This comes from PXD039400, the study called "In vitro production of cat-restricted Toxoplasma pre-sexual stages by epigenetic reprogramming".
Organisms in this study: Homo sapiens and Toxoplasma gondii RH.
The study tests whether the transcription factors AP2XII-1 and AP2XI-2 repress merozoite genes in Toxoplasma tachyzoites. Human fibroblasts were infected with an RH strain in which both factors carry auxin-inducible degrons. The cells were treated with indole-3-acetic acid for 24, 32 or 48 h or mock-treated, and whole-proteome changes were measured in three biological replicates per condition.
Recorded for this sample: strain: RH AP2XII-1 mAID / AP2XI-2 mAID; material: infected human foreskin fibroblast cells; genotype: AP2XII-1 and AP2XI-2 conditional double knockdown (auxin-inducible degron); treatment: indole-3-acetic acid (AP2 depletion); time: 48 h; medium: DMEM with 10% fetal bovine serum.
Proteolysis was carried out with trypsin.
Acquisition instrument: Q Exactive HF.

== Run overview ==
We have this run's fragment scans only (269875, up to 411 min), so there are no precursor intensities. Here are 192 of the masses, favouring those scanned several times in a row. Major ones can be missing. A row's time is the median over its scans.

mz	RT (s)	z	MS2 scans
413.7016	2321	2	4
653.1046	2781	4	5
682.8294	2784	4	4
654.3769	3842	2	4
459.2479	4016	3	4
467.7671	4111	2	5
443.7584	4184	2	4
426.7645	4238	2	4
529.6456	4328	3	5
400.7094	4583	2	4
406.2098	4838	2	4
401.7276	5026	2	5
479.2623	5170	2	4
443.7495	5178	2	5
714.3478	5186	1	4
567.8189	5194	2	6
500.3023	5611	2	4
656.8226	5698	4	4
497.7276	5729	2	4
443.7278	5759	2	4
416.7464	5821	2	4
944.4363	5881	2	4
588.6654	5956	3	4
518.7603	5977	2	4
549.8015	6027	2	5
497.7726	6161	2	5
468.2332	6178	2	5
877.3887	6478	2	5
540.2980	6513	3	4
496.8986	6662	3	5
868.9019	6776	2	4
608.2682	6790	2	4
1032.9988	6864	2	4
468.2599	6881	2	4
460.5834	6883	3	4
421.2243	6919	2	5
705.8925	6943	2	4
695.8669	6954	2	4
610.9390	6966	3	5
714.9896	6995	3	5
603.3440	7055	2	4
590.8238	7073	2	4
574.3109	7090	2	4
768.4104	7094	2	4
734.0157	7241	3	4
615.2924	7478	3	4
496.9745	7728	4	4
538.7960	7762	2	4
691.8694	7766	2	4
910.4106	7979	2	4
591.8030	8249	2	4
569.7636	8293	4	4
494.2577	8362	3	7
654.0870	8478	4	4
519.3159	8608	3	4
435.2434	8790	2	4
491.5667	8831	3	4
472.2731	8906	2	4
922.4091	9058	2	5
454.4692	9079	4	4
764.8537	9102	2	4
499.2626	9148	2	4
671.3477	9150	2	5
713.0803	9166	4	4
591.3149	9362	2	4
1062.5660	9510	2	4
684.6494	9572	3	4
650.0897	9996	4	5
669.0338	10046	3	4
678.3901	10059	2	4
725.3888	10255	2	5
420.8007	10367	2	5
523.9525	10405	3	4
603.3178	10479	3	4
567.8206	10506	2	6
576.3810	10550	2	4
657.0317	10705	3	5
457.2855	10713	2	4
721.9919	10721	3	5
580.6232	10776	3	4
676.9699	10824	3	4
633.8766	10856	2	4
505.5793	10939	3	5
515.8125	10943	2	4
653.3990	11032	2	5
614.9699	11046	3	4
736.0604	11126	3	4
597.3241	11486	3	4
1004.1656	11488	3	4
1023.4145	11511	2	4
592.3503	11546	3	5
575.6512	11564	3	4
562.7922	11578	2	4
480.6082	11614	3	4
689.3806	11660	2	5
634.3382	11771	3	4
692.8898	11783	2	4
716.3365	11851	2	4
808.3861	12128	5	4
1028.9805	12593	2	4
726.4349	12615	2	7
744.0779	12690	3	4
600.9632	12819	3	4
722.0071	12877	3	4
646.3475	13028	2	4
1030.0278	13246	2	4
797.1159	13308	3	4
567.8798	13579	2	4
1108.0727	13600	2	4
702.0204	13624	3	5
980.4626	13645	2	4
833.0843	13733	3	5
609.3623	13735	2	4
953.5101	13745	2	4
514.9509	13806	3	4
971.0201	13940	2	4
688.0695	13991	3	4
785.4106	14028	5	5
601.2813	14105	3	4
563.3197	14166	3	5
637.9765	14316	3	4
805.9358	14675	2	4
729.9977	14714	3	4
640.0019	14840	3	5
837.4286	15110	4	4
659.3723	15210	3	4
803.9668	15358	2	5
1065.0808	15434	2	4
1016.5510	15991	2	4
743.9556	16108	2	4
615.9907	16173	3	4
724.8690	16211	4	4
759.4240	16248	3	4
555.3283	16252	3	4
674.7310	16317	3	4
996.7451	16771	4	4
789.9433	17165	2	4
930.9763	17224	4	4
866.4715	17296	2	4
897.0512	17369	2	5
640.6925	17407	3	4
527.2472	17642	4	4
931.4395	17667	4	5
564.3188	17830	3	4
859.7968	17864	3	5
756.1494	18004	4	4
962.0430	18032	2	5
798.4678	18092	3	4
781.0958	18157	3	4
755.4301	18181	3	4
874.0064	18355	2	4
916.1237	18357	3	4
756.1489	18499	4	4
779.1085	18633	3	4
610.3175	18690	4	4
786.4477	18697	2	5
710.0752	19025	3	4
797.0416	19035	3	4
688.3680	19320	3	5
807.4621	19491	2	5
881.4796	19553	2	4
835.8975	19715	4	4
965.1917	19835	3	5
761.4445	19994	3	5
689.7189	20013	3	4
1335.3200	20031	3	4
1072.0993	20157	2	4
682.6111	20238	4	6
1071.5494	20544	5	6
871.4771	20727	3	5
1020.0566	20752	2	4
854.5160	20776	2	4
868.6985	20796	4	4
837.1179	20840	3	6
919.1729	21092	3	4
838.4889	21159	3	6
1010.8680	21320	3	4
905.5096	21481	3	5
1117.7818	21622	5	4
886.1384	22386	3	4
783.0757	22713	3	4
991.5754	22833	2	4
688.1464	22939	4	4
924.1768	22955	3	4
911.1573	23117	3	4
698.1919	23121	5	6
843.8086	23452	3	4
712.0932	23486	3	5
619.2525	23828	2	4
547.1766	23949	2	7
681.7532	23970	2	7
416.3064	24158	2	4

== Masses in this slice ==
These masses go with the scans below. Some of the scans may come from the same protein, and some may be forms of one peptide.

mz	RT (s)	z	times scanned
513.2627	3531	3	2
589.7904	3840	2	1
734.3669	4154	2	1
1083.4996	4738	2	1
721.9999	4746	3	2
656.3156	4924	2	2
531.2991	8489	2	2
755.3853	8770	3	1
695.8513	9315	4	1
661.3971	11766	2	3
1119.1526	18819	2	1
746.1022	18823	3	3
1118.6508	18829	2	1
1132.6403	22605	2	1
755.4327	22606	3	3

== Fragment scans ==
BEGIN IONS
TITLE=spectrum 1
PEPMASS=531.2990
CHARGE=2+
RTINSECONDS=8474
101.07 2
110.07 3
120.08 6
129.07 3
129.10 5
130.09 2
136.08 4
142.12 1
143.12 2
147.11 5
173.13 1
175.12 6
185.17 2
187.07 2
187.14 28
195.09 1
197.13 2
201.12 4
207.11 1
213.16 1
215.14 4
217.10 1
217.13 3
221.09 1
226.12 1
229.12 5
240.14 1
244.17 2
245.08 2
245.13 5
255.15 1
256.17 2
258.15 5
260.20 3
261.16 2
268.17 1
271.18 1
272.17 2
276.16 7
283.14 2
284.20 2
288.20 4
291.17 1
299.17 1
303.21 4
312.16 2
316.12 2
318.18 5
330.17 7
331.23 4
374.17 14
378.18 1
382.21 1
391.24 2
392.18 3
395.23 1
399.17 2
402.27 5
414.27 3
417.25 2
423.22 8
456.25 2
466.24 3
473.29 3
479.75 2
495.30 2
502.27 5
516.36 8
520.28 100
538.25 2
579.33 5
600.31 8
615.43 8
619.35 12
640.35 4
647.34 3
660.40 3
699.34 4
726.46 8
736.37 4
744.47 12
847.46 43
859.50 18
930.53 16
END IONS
Labelled peaks:
y1 +K 147.11
y2 +E 276.16
y3 +F 423.22
y4 +P 520.28
y5 +V 619.35
y7 +DL 847.46
b2 +TI 215.14
b3 +D 330.17
y1-H2O 129.10
y1-NH3 130.09
y2-H2O 258.15
y4-H2O 502.27
b2-H2O 197.13
b3-H2O 312.16
a2 187.14
internal LV-CO 185.17
internal ID-CO 201.12
internal LV 213.16
internal PF-CO 217.13
internal ID 229.12
internal PF 245.13
internal PFE 374.17
imm(F) 120.08
Putative peptide: TIDLVPFEK
Assignment confidence: 0.99
Source protein: RNA helicase (BN1205_060670, B9PVZ6, Toxoplasma gondii)

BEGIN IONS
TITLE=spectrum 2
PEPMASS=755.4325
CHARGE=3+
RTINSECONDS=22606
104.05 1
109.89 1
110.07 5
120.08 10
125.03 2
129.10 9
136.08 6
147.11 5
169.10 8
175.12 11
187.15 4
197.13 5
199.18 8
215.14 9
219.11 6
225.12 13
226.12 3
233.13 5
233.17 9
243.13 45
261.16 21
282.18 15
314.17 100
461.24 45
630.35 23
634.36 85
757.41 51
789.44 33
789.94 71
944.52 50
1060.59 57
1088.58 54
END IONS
Labelled peaks:
y1 +K 147.11
y2 +N 261.16
y5 +PYL 634.36
y9 1060.59
y14(2+) 789.44
b2 +[Formyl]-TL 243.13
b3 +A 314.17
b4 +F 461.24
y1-H2O 129.10
b2-H2O 225.12
a2 215.14
internal PA 169.10
internal AF 219.11
internal LPA 282.18
imm(H) 110.07
imm(F) 120.08
imm(Y) 136.08
Putative peptide: [Formyl]-TLAFLLPAIVHINAQPYLNK
Assignment confidence: 0.40
Source protein: RNA helicase (BN1205_060670, B9PVZ6, Toxoplasma gondii), if the peptide is right

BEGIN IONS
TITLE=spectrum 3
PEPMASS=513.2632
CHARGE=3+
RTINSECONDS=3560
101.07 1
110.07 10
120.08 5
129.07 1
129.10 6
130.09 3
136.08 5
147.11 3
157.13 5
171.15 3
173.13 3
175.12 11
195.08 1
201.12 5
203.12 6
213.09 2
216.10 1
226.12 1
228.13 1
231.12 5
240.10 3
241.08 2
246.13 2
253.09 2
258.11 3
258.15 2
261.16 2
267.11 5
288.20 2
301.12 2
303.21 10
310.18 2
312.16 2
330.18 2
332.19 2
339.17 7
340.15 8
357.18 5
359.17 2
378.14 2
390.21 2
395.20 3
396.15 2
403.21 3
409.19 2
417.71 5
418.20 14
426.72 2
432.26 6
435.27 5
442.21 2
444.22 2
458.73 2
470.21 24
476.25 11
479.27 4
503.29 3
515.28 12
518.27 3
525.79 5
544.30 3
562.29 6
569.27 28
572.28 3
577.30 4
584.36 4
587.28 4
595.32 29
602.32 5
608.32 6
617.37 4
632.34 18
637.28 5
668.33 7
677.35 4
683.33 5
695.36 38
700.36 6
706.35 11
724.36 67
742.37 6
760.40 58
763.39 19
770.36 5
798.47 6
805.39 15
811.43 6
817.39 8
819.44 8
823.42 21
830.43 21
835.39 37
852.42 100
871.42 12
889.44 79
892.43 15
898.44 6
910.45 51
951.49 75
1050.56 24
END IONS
Labelled peaks:
y1 +R 175.12
y2 +K 303.21
y3 +E 432.26
y4 +Y 595.32
y5 +E 724.36
y6 +Q 852.42
y6(2+) 426.72
y7 +V 951.49
y7(2+) 476.25
y8 +V 1050.56
y8(2+) 525.79
b2 +QE 258.11
b3 +V 357.18
b5 +MV 587.28
y5-H2O 706.35
y6-NH3 835.39
y6-H2O(2+) 417.71
y6-NH3(2+) 418.20
b2-H2O 240.10
b2-NH3 241.08
b3-H2O 339.17
b3-NH3 340.15
b4-H2O 470.21
b5-H2O 569.27
a1 101.07
internal VM-CO 203.12
internal VQ 228.13
internal VM 231.12
internal EK 258.15
internal VMV 330.18
imm(Y) 136.08
Putative peptide: QEVMVVQEYEKR
Assignment confidence: 0.99
Source protein: RNA helicase (BN1205_060670, B9PVZ6, Toxoplasma gondii)

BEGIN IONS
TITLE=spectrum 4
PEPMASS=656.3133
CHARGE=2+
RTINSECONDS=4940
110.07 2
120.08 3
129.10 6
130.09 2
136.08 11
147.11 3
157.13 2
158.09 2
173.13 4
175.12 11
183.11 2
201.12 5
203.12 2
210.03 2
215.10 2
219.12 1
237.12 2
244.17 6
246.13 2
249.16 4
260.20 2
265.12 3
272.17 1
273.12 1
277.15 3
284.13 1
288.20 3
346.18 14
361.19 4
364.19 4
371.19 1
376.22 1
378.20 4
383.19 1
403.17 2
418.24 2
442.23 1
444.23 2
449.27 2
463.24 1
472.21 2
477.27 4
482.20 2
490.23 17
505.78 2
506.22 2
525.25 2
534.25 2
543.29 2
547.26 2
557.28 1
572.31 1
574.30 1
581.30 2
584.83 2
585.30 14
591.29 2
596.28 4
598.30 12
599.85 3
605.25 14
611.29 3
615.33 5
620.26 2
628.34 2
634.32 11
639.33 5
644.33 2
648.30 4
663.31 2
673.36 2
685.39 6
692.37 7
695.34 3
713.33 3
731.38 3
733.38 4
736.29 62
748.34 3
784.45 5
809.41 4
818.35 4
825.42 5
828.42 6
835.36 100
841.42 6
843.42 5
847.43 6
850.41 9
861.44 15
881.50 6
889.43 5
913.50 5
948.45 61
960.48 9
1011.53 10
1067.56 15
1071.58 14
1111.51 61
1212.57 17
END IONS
Labelled peaks:
y1 +R 175.12
y3 +AD 361.19
y4 +E 490.23
y5 +D 605.25
y6 +M 736.29
y7 +V 835.36
y8 +L 948.45
y9 +Y 1111.51
y10 +T 1212.57
b2 +VT 201.12
b3 +Y 364.19
b4 +L 477.27
y1-NH3 158.09
y2-NH3 273.12
y4-H2O 472.21
b2-H2O 183.11
b3-H2O 346.18
a2 173.13
internal TY-CO 237.12
internal YL-CO 249.16
internal TY 265.12
internal YL 277.15
internal YLV 376.22
internal TYL 378.20
imm(Y) 136.08
Putative peptide: VTYLVMDEADR
Assignment confidence: 0.90
Source protein: RNA helicase (BN1205_060670, B9PVZ6, Toxoplasma gondii)

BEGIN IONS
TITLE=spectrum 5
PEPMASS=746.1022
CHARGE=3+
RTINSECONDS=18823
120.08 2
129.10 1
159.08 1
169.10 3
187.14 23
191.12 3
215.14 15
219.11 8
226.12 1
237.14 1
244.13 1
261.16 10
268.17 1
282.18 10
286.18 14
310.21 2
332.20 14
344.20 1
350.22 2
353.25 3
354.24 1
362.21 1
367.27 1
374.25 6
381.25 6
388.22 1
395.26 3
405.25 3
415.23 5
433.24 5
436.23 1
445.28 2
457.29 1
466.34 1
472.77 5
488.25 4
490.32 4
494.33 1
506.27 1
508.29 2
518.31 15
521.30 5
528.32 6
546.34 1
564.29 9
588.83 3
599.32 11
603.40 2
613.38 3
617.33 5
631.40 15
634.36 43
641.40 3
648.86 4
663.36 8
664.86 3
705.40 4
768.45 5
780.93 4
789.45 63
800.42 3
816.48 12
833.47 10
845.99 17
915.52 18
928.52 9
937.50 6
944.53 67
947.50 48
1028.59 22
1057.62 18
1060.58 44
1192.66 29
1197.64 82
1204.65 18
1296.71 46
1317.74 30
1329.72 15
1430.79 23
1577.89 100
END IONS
Labelled peaks:
y2 +NK 261.16
y5 +PYL 634.36
y8 +NAQ 947.50
y9 +I 1060.58
y10 +H 1197.64
y10(2+) 599.32
y11 +V 1296.71
y11(2+) 648.86
y12(2+) +I 705.40
y14 +PA 1577.89
y14(2+) 789.45
y15(2+) +L 845.99
b2 +TL 215.14
b3 +A 286.18
b4 +F 433.24
b5 +L 546.34
y1-H2O 129.10
y2-NH3 244.13
y5-NH3 617.33
y14-NH3(2+) 780.93
b3-H2O 268.17
b4-H2O 415.23
b5-H2O 528.32
b6-H2O 641.40
a2 187.14
a4 405.25
internal PA 169.10
internal AF-CO 191.12
internal AF 219.11
internal QP 226.12
internal VH 237.14
internal LPA 282.18
internal LAF 332.20
internal IVH 350.22
internal FLL 374.25
internal PAIV 381.25
internal HINA 436.23
internal LAFL 445.28
internal PYLN 488.25
internal PAIVH 518.31
internal PAIVHI 631.40
imm(F) 120.08
Putative peptide: TLAFLLPAIVHINAQPYLNK
Assignment confidence: 0.99
Source protein: RNA helicase (BN1205_060670, B9PVZ6, Toxoplasma gondii)

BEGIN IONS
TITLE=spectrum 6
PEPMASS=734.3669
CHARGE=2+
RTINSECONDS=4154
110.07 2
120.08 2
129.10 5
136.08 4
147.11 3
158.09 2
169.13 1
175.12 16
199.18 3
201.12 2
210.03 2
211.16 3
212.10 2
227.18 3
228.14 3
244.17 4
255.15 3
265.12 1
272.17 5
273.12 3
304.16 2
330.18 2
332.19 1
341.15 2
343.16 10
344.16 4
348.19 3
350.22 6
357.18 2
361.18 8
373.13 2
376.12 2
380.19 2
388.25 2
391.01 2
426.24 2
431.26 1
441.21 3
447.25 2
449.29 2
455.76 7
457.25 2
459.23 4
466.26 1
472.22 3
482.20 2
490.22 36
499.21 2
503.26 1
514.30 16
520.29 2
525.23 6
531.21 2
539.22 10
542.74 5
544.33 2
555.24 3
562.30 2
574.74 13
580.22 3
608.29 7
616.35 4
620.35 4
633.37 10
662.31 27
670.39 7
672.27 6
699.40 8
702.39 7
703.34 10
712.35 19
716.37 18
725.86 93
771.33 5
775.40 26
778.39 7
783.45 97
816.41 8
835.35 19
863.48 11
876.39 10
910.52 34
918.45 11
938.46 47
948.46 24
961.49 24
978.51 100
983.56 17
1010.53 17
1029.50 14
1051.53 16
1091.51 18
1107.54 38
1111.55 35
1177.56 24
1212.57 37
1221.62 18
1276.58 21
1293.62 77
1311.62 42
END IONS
Relative to scan 4, this peptide measures about 156.11 Da heavier. Shared peaks include that scan's y1, y3, y4, y7, y8 and y10. Shifted by that mass: that scan's b3 to 520.29 (b4 here), b4 to 633.37 (b5 here).
Labelled peaks:
y1 +R 175.12
y3 +AD 361.18
y4 +E 490.22
y7 +VMD 835.35
y8 +L 948.46
y10 +TY 1212.57
y11 +V 1311.62
b4 520.29
b5 +L 633.37
b7 +VM 863.48
b8 +D 978.51
b9 +E 1107.54
b11 +AD 1293.62
y1-NH3 158.09
y2-NH3 273.12
y3-NH3 344.16
y4-H2O 472.22
b4-NH3 503.26
b5-NH3 616.35
b8-NH3 961.49
b11-NH3 1276.58
precursor-NH3(2+) 725.86
internal VT 201.12
internal TY 265.12
internal MDE 376.12
internal LVMD 459.23
imm(Y) 136.08
Putative peptide: RVTYLVMDEADR
Assignment confidence: 0.99
Source protein: RNA helicase (BN1205_060670, B9PVZ6, Toxoplasma gondii)

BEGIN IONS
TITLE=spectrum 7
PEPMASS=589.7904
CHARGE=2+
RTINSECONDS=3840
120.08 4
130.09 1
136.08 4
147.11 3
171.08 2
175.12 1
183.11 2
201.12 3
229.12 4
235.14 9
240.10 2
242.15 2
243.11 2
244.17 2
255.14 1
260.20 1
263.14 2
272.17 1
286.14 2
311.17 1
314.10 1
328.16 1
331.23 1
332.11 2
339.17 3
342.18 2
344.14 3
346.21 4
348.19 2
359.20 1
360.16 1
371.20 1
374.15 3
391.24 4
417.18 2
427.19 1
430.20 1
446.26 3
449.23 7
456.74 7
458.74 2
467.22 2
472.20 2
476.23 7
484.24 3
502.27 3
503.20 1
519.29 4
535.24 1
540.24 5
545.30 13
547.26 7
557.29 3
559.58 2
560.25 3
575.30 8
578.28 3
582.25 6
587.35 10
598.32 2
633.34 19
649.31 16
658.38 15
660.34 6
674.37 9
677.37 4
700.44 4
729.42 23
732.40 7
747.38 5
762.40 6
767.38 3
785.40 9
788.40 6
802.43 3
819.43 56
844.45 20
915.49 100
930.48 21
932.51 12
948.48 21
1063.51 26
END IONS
Labelled peaks:
y1 +K 147.11
y4 +GSG 348.19
y5 +T 449.23
y6 +E 578.28
y7 +A 649.31
y8 +I 762.40
y9 +G 819.43
y10 +I 932.51
b3 +DMI 360.16
b4 +G 417.18
y1-NH3 130.09
y10-NH3 915.49
internal GIA 242.15
Putative peptide: DMIGIAETGSGK
Assignment confidence: 0.99
Source protein: RNA helicase (BN1205_060670, B9PVZ6, Toxoplasma gondii)
Likely co-fragmented peptide: LDESVNQMIK, 2+, precursor 588.81. Ions: b2 229.12, y2 260.20, y3 391.24, y5 633.34, y6 732.40, y8 948.48, y9 1063.51

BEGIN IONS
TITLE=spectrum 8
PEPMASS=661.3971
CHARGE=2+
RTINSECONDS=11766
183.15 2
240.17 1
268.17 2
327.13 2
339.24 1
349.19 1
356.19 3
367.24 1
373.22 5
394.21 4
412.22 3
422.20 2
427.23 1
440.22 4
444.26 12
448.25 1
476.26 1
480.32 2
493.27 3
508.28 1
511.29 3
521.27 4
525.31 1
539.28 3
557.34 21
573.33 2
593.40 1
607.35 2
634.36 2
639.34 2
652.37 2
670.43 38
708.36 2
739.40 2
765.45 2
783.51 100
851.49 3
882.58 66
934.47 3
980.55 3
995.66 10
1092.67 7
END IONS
Labelled peaks:
y3 +PTR 373.22
y4 +A 444.26
y5 +L 557.34
y6 +I 670.43
y7 +L 783.51
y8 +V 882.58
y9 +I 995.66
b4 327.13
b5 +I 440.22
b6 +V 539.28
b7 +L 652.37
b8 +I 765.45
y3-NH3 356.19
y4-NH3 427.23
b5-H2O 422.20
b6-H2O 521.27
b7-H2O 634.36
a5 412.22
a6 511.29
internal GPI 268.17
internal GPIV 367.24
Putative peptide: GDGPIVLILAPTR
Assignment confidence: 0.99
Source protein: RNA helicase (BN1205_060670, B9PVZ6, Toxoplasma gondii)

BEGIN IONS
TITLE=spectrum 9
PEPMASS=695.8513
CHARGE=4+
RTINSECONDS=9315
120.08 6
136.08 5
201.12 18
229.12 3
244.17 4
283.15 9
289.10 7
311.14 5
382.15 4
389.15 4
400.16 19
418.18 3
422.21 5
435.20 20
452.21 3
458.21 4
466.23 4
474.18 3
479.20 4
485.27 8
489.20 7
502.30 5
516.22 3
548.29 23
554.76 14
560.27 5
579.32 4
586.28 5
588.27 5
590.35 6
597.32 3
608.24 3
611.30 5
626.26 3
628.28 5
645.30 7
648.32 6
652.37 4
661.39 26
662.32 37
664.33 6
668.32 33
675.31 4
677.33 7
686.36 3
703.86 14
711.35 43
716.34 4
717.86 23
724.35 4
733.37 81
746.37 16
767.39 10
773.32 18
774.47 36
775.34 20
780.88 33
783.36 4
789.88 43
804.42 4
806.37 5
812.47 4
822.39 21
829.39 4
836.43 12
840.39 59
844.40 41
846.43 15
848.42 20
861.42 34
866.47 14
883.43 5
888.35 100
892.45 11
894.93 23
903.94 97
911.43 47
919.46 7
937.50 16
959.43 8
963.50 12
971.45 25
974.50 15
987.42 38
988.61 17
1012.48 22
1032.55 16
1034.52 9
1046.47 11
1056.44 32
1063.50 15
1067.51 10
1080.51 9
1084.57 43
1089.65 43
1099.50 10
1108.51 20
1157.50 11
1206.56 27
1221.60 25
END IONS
Labelled peaks:
y4 502.30
y5 +C[Carbamidomethyl] 662.32
y6 +A 733.37
y7 +Q 861.42
y8 +L 974.50
b2 +DL 229.12
b3 +C[Carbamidomethyl] 389.15
b6 +KEE 775.34
b8 +PV 971.45
b9 +H 1108.51
b9(2+) 554.76
b10 +I 1221.60
b10(2+) 611.30
b11(2+) +N 668.32
b12(2+) +V 717.86
b13(2+) +G 746.37
b14(2+) +S 789.88
b15(2+) +L 846.43
b16(2+) +D 903.94
y4-NH3 485.27
y5-NH3 645.30
y6-NH3 716.34
y7-NH3 844.40
b5-H2O 628.28
b14-H2O(2+) 780.88
b16-H2O(2+) 894.93
a9 1080.51
internal C[Carbamidomethyl]KE 418.18
internal AC[Carbamidomethyl]QN 474.18
internal C[Carbamidomethyl]QNI 516.22
Putative peptide: DLC[Carbamidomethyl]KEEPVHINVGSLDLQAC[Carbamidomethyl]QNIK
Assignment confidence: 0.99
Source protein: RNA helicase (BN1205_060670, B9PVZ6, Toxoplasma gondii)
Likely co-fragmented peptide: DFHPFEDVSTAEYLC[Carbamidomethyl]QK, 3+, precursor 695.98. Ions: b3 400.16, y3 435.20, y4 548.29, y5 711.35, y6 840.39, b7 888.35, y7 911.43, b8 987.42, y8 1012.48, y9 1099.50

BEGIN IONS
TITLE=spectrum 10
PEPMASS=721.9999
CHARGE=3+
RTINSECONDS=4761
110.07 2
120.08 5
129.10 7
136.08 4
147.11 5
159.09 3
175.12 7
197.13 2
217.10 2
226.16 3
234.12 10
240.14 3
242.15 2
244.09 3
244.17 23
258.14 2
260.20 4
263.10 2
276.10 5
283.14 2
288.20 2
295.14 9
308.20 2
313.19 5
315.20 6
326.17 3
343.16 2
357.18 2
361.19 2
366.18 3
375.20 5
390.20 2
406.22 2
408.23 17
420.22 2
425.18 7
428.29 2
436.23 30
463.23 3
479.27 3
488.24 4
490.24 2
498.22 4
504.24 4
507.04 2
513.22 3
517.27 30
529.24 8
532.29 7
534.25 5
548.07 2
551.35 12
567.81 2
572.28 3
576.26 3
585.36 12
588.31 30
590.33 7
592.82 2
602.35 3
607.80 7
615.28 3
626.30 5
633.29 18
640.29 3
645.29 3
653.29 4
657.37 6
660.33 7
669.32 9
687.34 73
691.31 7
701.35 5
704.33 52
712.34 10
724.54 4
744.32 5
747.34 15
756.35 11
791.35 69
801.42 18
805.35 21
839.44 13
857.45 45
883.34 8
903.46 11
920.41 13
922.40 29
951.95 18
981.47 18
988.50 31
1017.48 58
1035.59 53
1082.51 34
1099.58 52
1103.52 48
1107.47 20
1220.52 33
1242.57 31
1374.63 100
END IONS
Labelled peaks:
y1 +R 175.12
y3 +AE 375.20
y4 +E 504.24
y5 +E 633.29
y6 +A 704.33
y7 +S 791.35
y8 +M 922.40
y10 +AN 1107.47
y13 +PAV 1374.63
y14(2+) +H 756.35
y17(2+) +YVE 951.95
b3 +NFY 425.18
b5 +VE 653.29
b11 1242.57
y5-H2O 615.28
y14-H2O(2+) 747.34
a2 234.12
internal AVA 242.15
internal VEH 366.18
internal VEHP 463.23
imm(H) 110.07
imm(F) 120.08
imm(Y) 136.08
Putative peptide: NFYVEHPAVANMSAEEAER
Assignment confidence: 0.99
Source protein: RNA helicase (BN1205_060670, B9PVZ6, Toxoplasma gondii)

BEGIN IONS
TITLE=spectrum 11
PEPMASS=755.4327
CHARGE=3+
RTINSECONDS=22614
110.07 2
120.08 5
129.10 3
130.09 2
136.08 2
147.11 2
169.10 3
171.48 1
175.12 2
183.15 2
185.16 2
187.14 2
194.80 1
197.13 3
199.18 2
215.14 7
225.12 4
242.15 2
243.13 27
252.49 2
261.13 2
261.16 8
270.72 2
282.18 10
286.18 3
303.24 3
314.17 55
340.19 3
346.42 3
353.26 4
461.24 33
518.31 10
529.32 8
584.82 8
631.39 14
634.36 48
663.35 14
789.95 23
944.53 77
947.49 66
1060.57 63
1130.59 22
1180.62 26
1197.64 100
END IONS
Labelled peaks:
y1 +K 147.11
y2 +N 261.16
y5 +PYL 634.36
y8 +NAQ 947.49
y9 +I 1060.57
y10 +H 1197.64
b2 +[Formyl]-TL 243.13
b3 +A 314.17
b4 +F 461.24
y1-H2O 129.10
y1-NH3 130.09
y10-NH3 1180.62
b2-H2O 225.12
a2 215.14
a3 286.18
internal PA 169.10
internal LPA 282.18
internal PAIVHI 631.39
imm(H) 110.07
imm(F) 120.08
imm(Y) 136.08
Putative peptide: [Formyl]-TLAFLLPAIVHINAQPYLNK
Assignment confidence: 0.40
Source protein: RNA helicase (BN1205_060670, B9PVZ6, Toxoplasma gondii), if the peptide is right

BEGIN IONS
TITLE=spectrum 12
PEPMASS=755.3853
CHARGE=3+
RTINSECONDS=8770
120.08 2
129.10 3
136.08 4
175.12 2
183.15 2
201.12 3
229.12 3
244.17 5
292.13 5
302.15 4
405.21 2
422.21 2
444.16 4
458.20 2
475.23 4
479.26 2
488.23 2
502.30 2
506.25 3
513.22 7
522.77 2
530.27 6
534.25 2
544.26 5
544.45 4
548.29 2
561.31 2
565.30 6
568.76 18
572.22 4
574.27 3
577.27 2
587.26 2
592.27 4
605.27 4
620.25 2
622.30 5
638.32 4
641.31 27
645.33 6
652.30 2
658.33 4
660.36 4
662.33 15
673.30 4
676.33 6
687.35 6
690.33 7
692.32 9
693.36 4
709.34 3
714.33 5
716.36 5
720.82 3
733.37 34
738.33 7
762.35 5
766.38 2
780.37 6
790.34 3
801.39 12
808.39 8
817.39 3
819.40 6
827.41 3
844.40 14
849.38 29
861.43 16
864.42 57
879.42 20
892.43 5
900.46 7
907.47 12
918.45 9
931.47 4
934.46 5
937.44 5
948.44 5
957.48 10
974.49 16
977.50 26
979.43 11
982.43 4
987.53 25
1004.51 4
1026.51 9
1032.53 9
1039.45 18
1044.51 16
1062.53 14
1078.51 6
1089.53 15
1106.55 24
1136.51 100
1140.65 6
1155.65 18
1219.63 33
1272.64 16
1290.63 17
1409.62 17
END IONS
Relative to scan 9, this peptide measures about 516.24 Da lighter. Recurring here: scan 9's y4, y5, y6, y7 and y8. Shifted by that mass: scan 9's b9 to 592.27 (b5 here).
Labelled peaks:
y4 502.30
y5 +C[Carbamidomethyl] 662.33
y6 +A 733.37
y7 +Q 861.43
y8 +L 974.49
y9 +D 1089.53
y11(2+) +SL 645.33
b5 592.27
b7 +IN 819.40
b8 +V 918.45
b10 +GS 1062.53
b12 +LD 1290.63
b14(2+) +LQ 766.38
y1-H2O 129.10
y7-NH3 844.40
b5-H2O 574.27
b6-H2O 687.35
b7-H2O 801.39
b8-H2O 900.46
b9-H2O 957.48
b10-H2O 1044.51
b10-H2O(2+) 522.77
b12-H2O 1272.64
b13-H2O(2+) 693.36
b17-NH3(2+) 937.44
Putative peptide: EEPVHINVGSLDLQAC[Carbamidomethyl]QNIK
Assignment confidence: 0.99
Source protein: RNA helicase (BN1205_060670, B9PVZ6, Toxoplasma gondii)
Likely co-fragmented peptide: AAANFFSASC[Carbamidomethyl]VPC[Carbamidomethyl]ADQSSFPK, 3+, precursor 754.67. Ions: y2 244.17, b5 475.23, y5 565.30, b6 622.30, b8 780.37, y7 808.39, y8 879.42, y9 1039.45, y10 1136.51

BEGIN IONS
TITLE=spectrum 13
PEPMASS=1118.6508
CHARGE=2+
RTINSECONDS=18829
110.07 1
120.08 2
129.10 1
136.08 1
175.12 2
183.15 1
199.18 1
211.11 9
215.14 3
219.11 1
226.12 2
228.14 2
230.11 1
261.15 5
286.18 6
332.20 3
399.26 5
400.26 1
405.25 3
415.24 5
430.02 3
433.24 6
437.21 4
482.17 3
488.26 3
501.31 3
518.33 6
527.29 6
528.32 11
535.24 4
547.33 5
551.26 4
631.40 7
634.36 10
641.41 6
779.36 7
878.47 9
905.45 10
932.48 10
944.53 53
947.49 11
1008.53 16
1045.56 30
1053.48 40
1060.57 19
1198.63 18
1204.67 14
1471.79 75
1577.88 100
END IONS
Same neutral mass as scan 5, in a different charge state and at about the same time. The peaks in common include scan 5's b2, b3, b4, y5, y8, y9 and y14.
Labelled peaks:
y5 634.36
y8 +NAQ 947.49
y9 +I 1060.57
y14 1577.88
b2 +TL 215.14
b3 +A 286.18
b4 +F 433.24
y1-H2O 129.10
b4-H2O 415.24
b5-H2O 528.32
b6-H2O 641.41
a4 405.25
imm(H) 110.07
imm(F) 120.08
imm(Y) 136.08
Putative peptide: TLAFLLPAIVHINAQPYLNK
Assignment confidence: 0.90
Source protein: RNA helicase (BN1205_060670, B9PVZ6, Toxoplasma gondii)

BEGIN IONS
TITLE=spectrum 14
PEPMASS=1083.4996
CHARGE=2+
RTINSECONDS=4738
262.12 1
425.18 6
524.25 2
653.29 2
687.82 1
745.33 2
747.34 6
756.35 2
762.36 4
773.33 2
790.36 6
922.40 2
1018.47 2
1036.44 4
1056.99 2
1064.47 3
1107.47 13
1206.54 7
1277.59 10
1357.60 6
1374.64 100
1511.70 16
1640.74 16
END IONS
Labelled peaks:
y8 922.40
y9 +N 1036.44
y10 +A 1107.47
y11 +V 1206.54
y12 +A 1277.59
y13 +P 1374.64
y13(2+) 687.82
y14 +H 1511.70
y14(2+) 756.35
y15 +E 1640.74
b2 +NF 262.12
b3 +Y 425.18
b4 +V 524.25
b5 +E 653.29
b6 +H 790.36
y13-NH3 1357.60
y14-H2O(2+) 747.34
b6-NH3 773.33
a6 762.36
Putative peptide: NFYVEHPAVANMSAEEAER with an M+2 precursor
Assignment confidence: 0.99
Source protein: RNA helicase (BN1205_060670, B9PVZ6, Toxoplasma gondii)

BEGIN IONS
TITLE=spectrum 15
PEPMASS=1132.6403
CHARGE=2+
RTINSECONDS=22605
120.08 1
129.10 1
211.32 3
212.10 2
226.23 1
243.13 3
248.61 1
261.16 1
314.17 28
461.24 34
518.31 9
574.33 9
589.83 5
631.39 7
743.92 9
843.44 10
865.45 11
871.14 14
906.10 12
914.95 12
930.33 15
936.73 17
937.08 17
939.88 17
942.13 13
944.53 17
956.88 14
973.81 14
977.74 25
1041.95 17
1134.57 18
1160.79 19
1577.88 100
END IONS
Labelled peaks:
y2 +NK 261.16
y14 1577.88
b2 +[Formyl]-TL 243.13
b3 +A 314.17
b4 +F 461.24
b5 +L 574.33
y1-H2O 129.10
internal PAIVHI 631.39
imm(F) 120.08
Putative peptide: [Formyl]-TLAFLLPAIVHINAQPYLNK
Assignment confidence: 0.40
Source protein: RNA helicase (BN1205_060670, B9PVZ6, Toxoplasma gondii), if the peptide is right

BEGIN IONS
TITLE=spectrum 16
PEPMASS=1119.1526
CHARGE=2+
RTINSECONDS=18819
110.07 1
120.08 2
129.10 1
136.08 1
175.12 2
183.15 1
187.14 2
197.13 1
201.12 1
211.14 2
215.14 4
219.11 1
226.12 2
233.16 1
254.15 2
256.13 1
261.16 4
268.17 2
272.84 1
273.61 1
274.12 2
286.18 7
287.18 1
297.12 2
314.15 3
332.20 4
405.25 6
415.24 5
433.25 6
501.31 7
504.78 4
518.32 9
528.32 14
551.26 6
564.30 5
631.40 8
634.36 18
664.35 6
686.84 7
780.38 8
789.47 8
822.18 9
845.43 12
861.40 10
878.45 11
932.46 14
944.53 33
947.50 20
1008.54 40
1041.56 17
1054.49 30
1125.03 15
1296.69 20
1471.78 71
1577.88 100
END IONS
Labelled peaks:
y2 +NK 261.16
y5 +PYL 634.36
y8 +NAQ 947.50
y11 +VHI 1296.69
y14 +PAI 1577.88
b2 +TL 215.14
b3 +A 286.18
b4 +F 433.25
y1-H2O 129.10
b2-H2O 197.13
b3-H2O 268.17
b4-H2O 415.24
b5-H2O 528.32
a2 187.14
a4 405.25
internal NAQ 314.15
internal LAF 332.20
imm(H) 110.07
imm(F) 120.08
imm(Y) 136.08
Putative peptide: TLAFLLPAIVHINAQPYLNK with an M+1 precursor
Assignment confidence: 0.85
Source protein: RNA helicase (BN1205_060670, B9PVZ6, Toxoplasma gondii)

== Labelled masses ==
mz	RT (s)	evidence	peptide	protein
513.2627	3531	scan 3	QEVMVVQEYEKR	RNA helicase (B9PVZ6)
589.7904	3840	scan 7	DMIGIAETGSGK	RNA helicase (B9PVZ6)
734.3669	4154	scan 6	RVTYLVMDEADR	RNA helicase (B9PVZ6)
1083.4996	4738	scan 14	NFYVEHPAVANMSAEEAER with an M+2 precursor	RNA helicase (B9PVZ6)
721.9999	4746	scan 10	NFYVEHPAVANMSAEEAER	RNA helicase (B9PVZ6)
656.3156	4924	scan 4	VTYLVMDEADR	RNA helicase (B9PVZ6)
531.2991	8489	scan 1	TIDLVPFEK	RNA helicase (B9PVZ6)
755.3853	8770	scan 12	EEPVHINVGSLDLQAC[Carbamidomethyl]QNIK	RNA helicase (B9PVZ6)
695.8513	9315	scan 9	DLC[Carbamidomethyl]KEEPVHINVGSLDLQAC[Carbamidomethyl]QNIK	RNA helicase (B9PVZ6)
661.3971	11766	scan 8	GDGPIVLILAPTR	RNA helicase (B9PVZ6)
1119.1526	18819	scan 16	TLAFLLPAIVHINAQPYLNK with an M+1 precursor	RNA helicase (B9PVZ6)
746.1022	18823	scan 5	TLAFLLPAIVHINAQPYLNK	RNA helicase (B9PVZ6)
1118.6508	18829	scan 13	TLAFLLPAIVHINAQPYLNK	RNA helicase (B9PVZ6)
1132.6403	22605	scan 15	[Formyl]-TLAFLLPAIVHINAQPYLNK (only a guess)	RNA helicase (B9PVZ6), if the peptide is right
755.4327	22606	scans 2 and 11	[Formyl]-TLAFLLPAIVHINAQPYLNK (only a guess)	RNA helicase (B9PVZ6), if the peptide is right

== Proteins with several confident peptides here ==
- Scans 1, 3, 4, 5, 6, 7, 8, 9, 10, 12, 13, 14 and 16: 10 peptides of RNA helicase (BN1205_060670, B9PVZ6, Toxoplasma gondii). These scans cover residues 82-109, 168-212, 276-287 and 327-362 of its 550 residues. Scans 2, 11 and 15 may belong here too.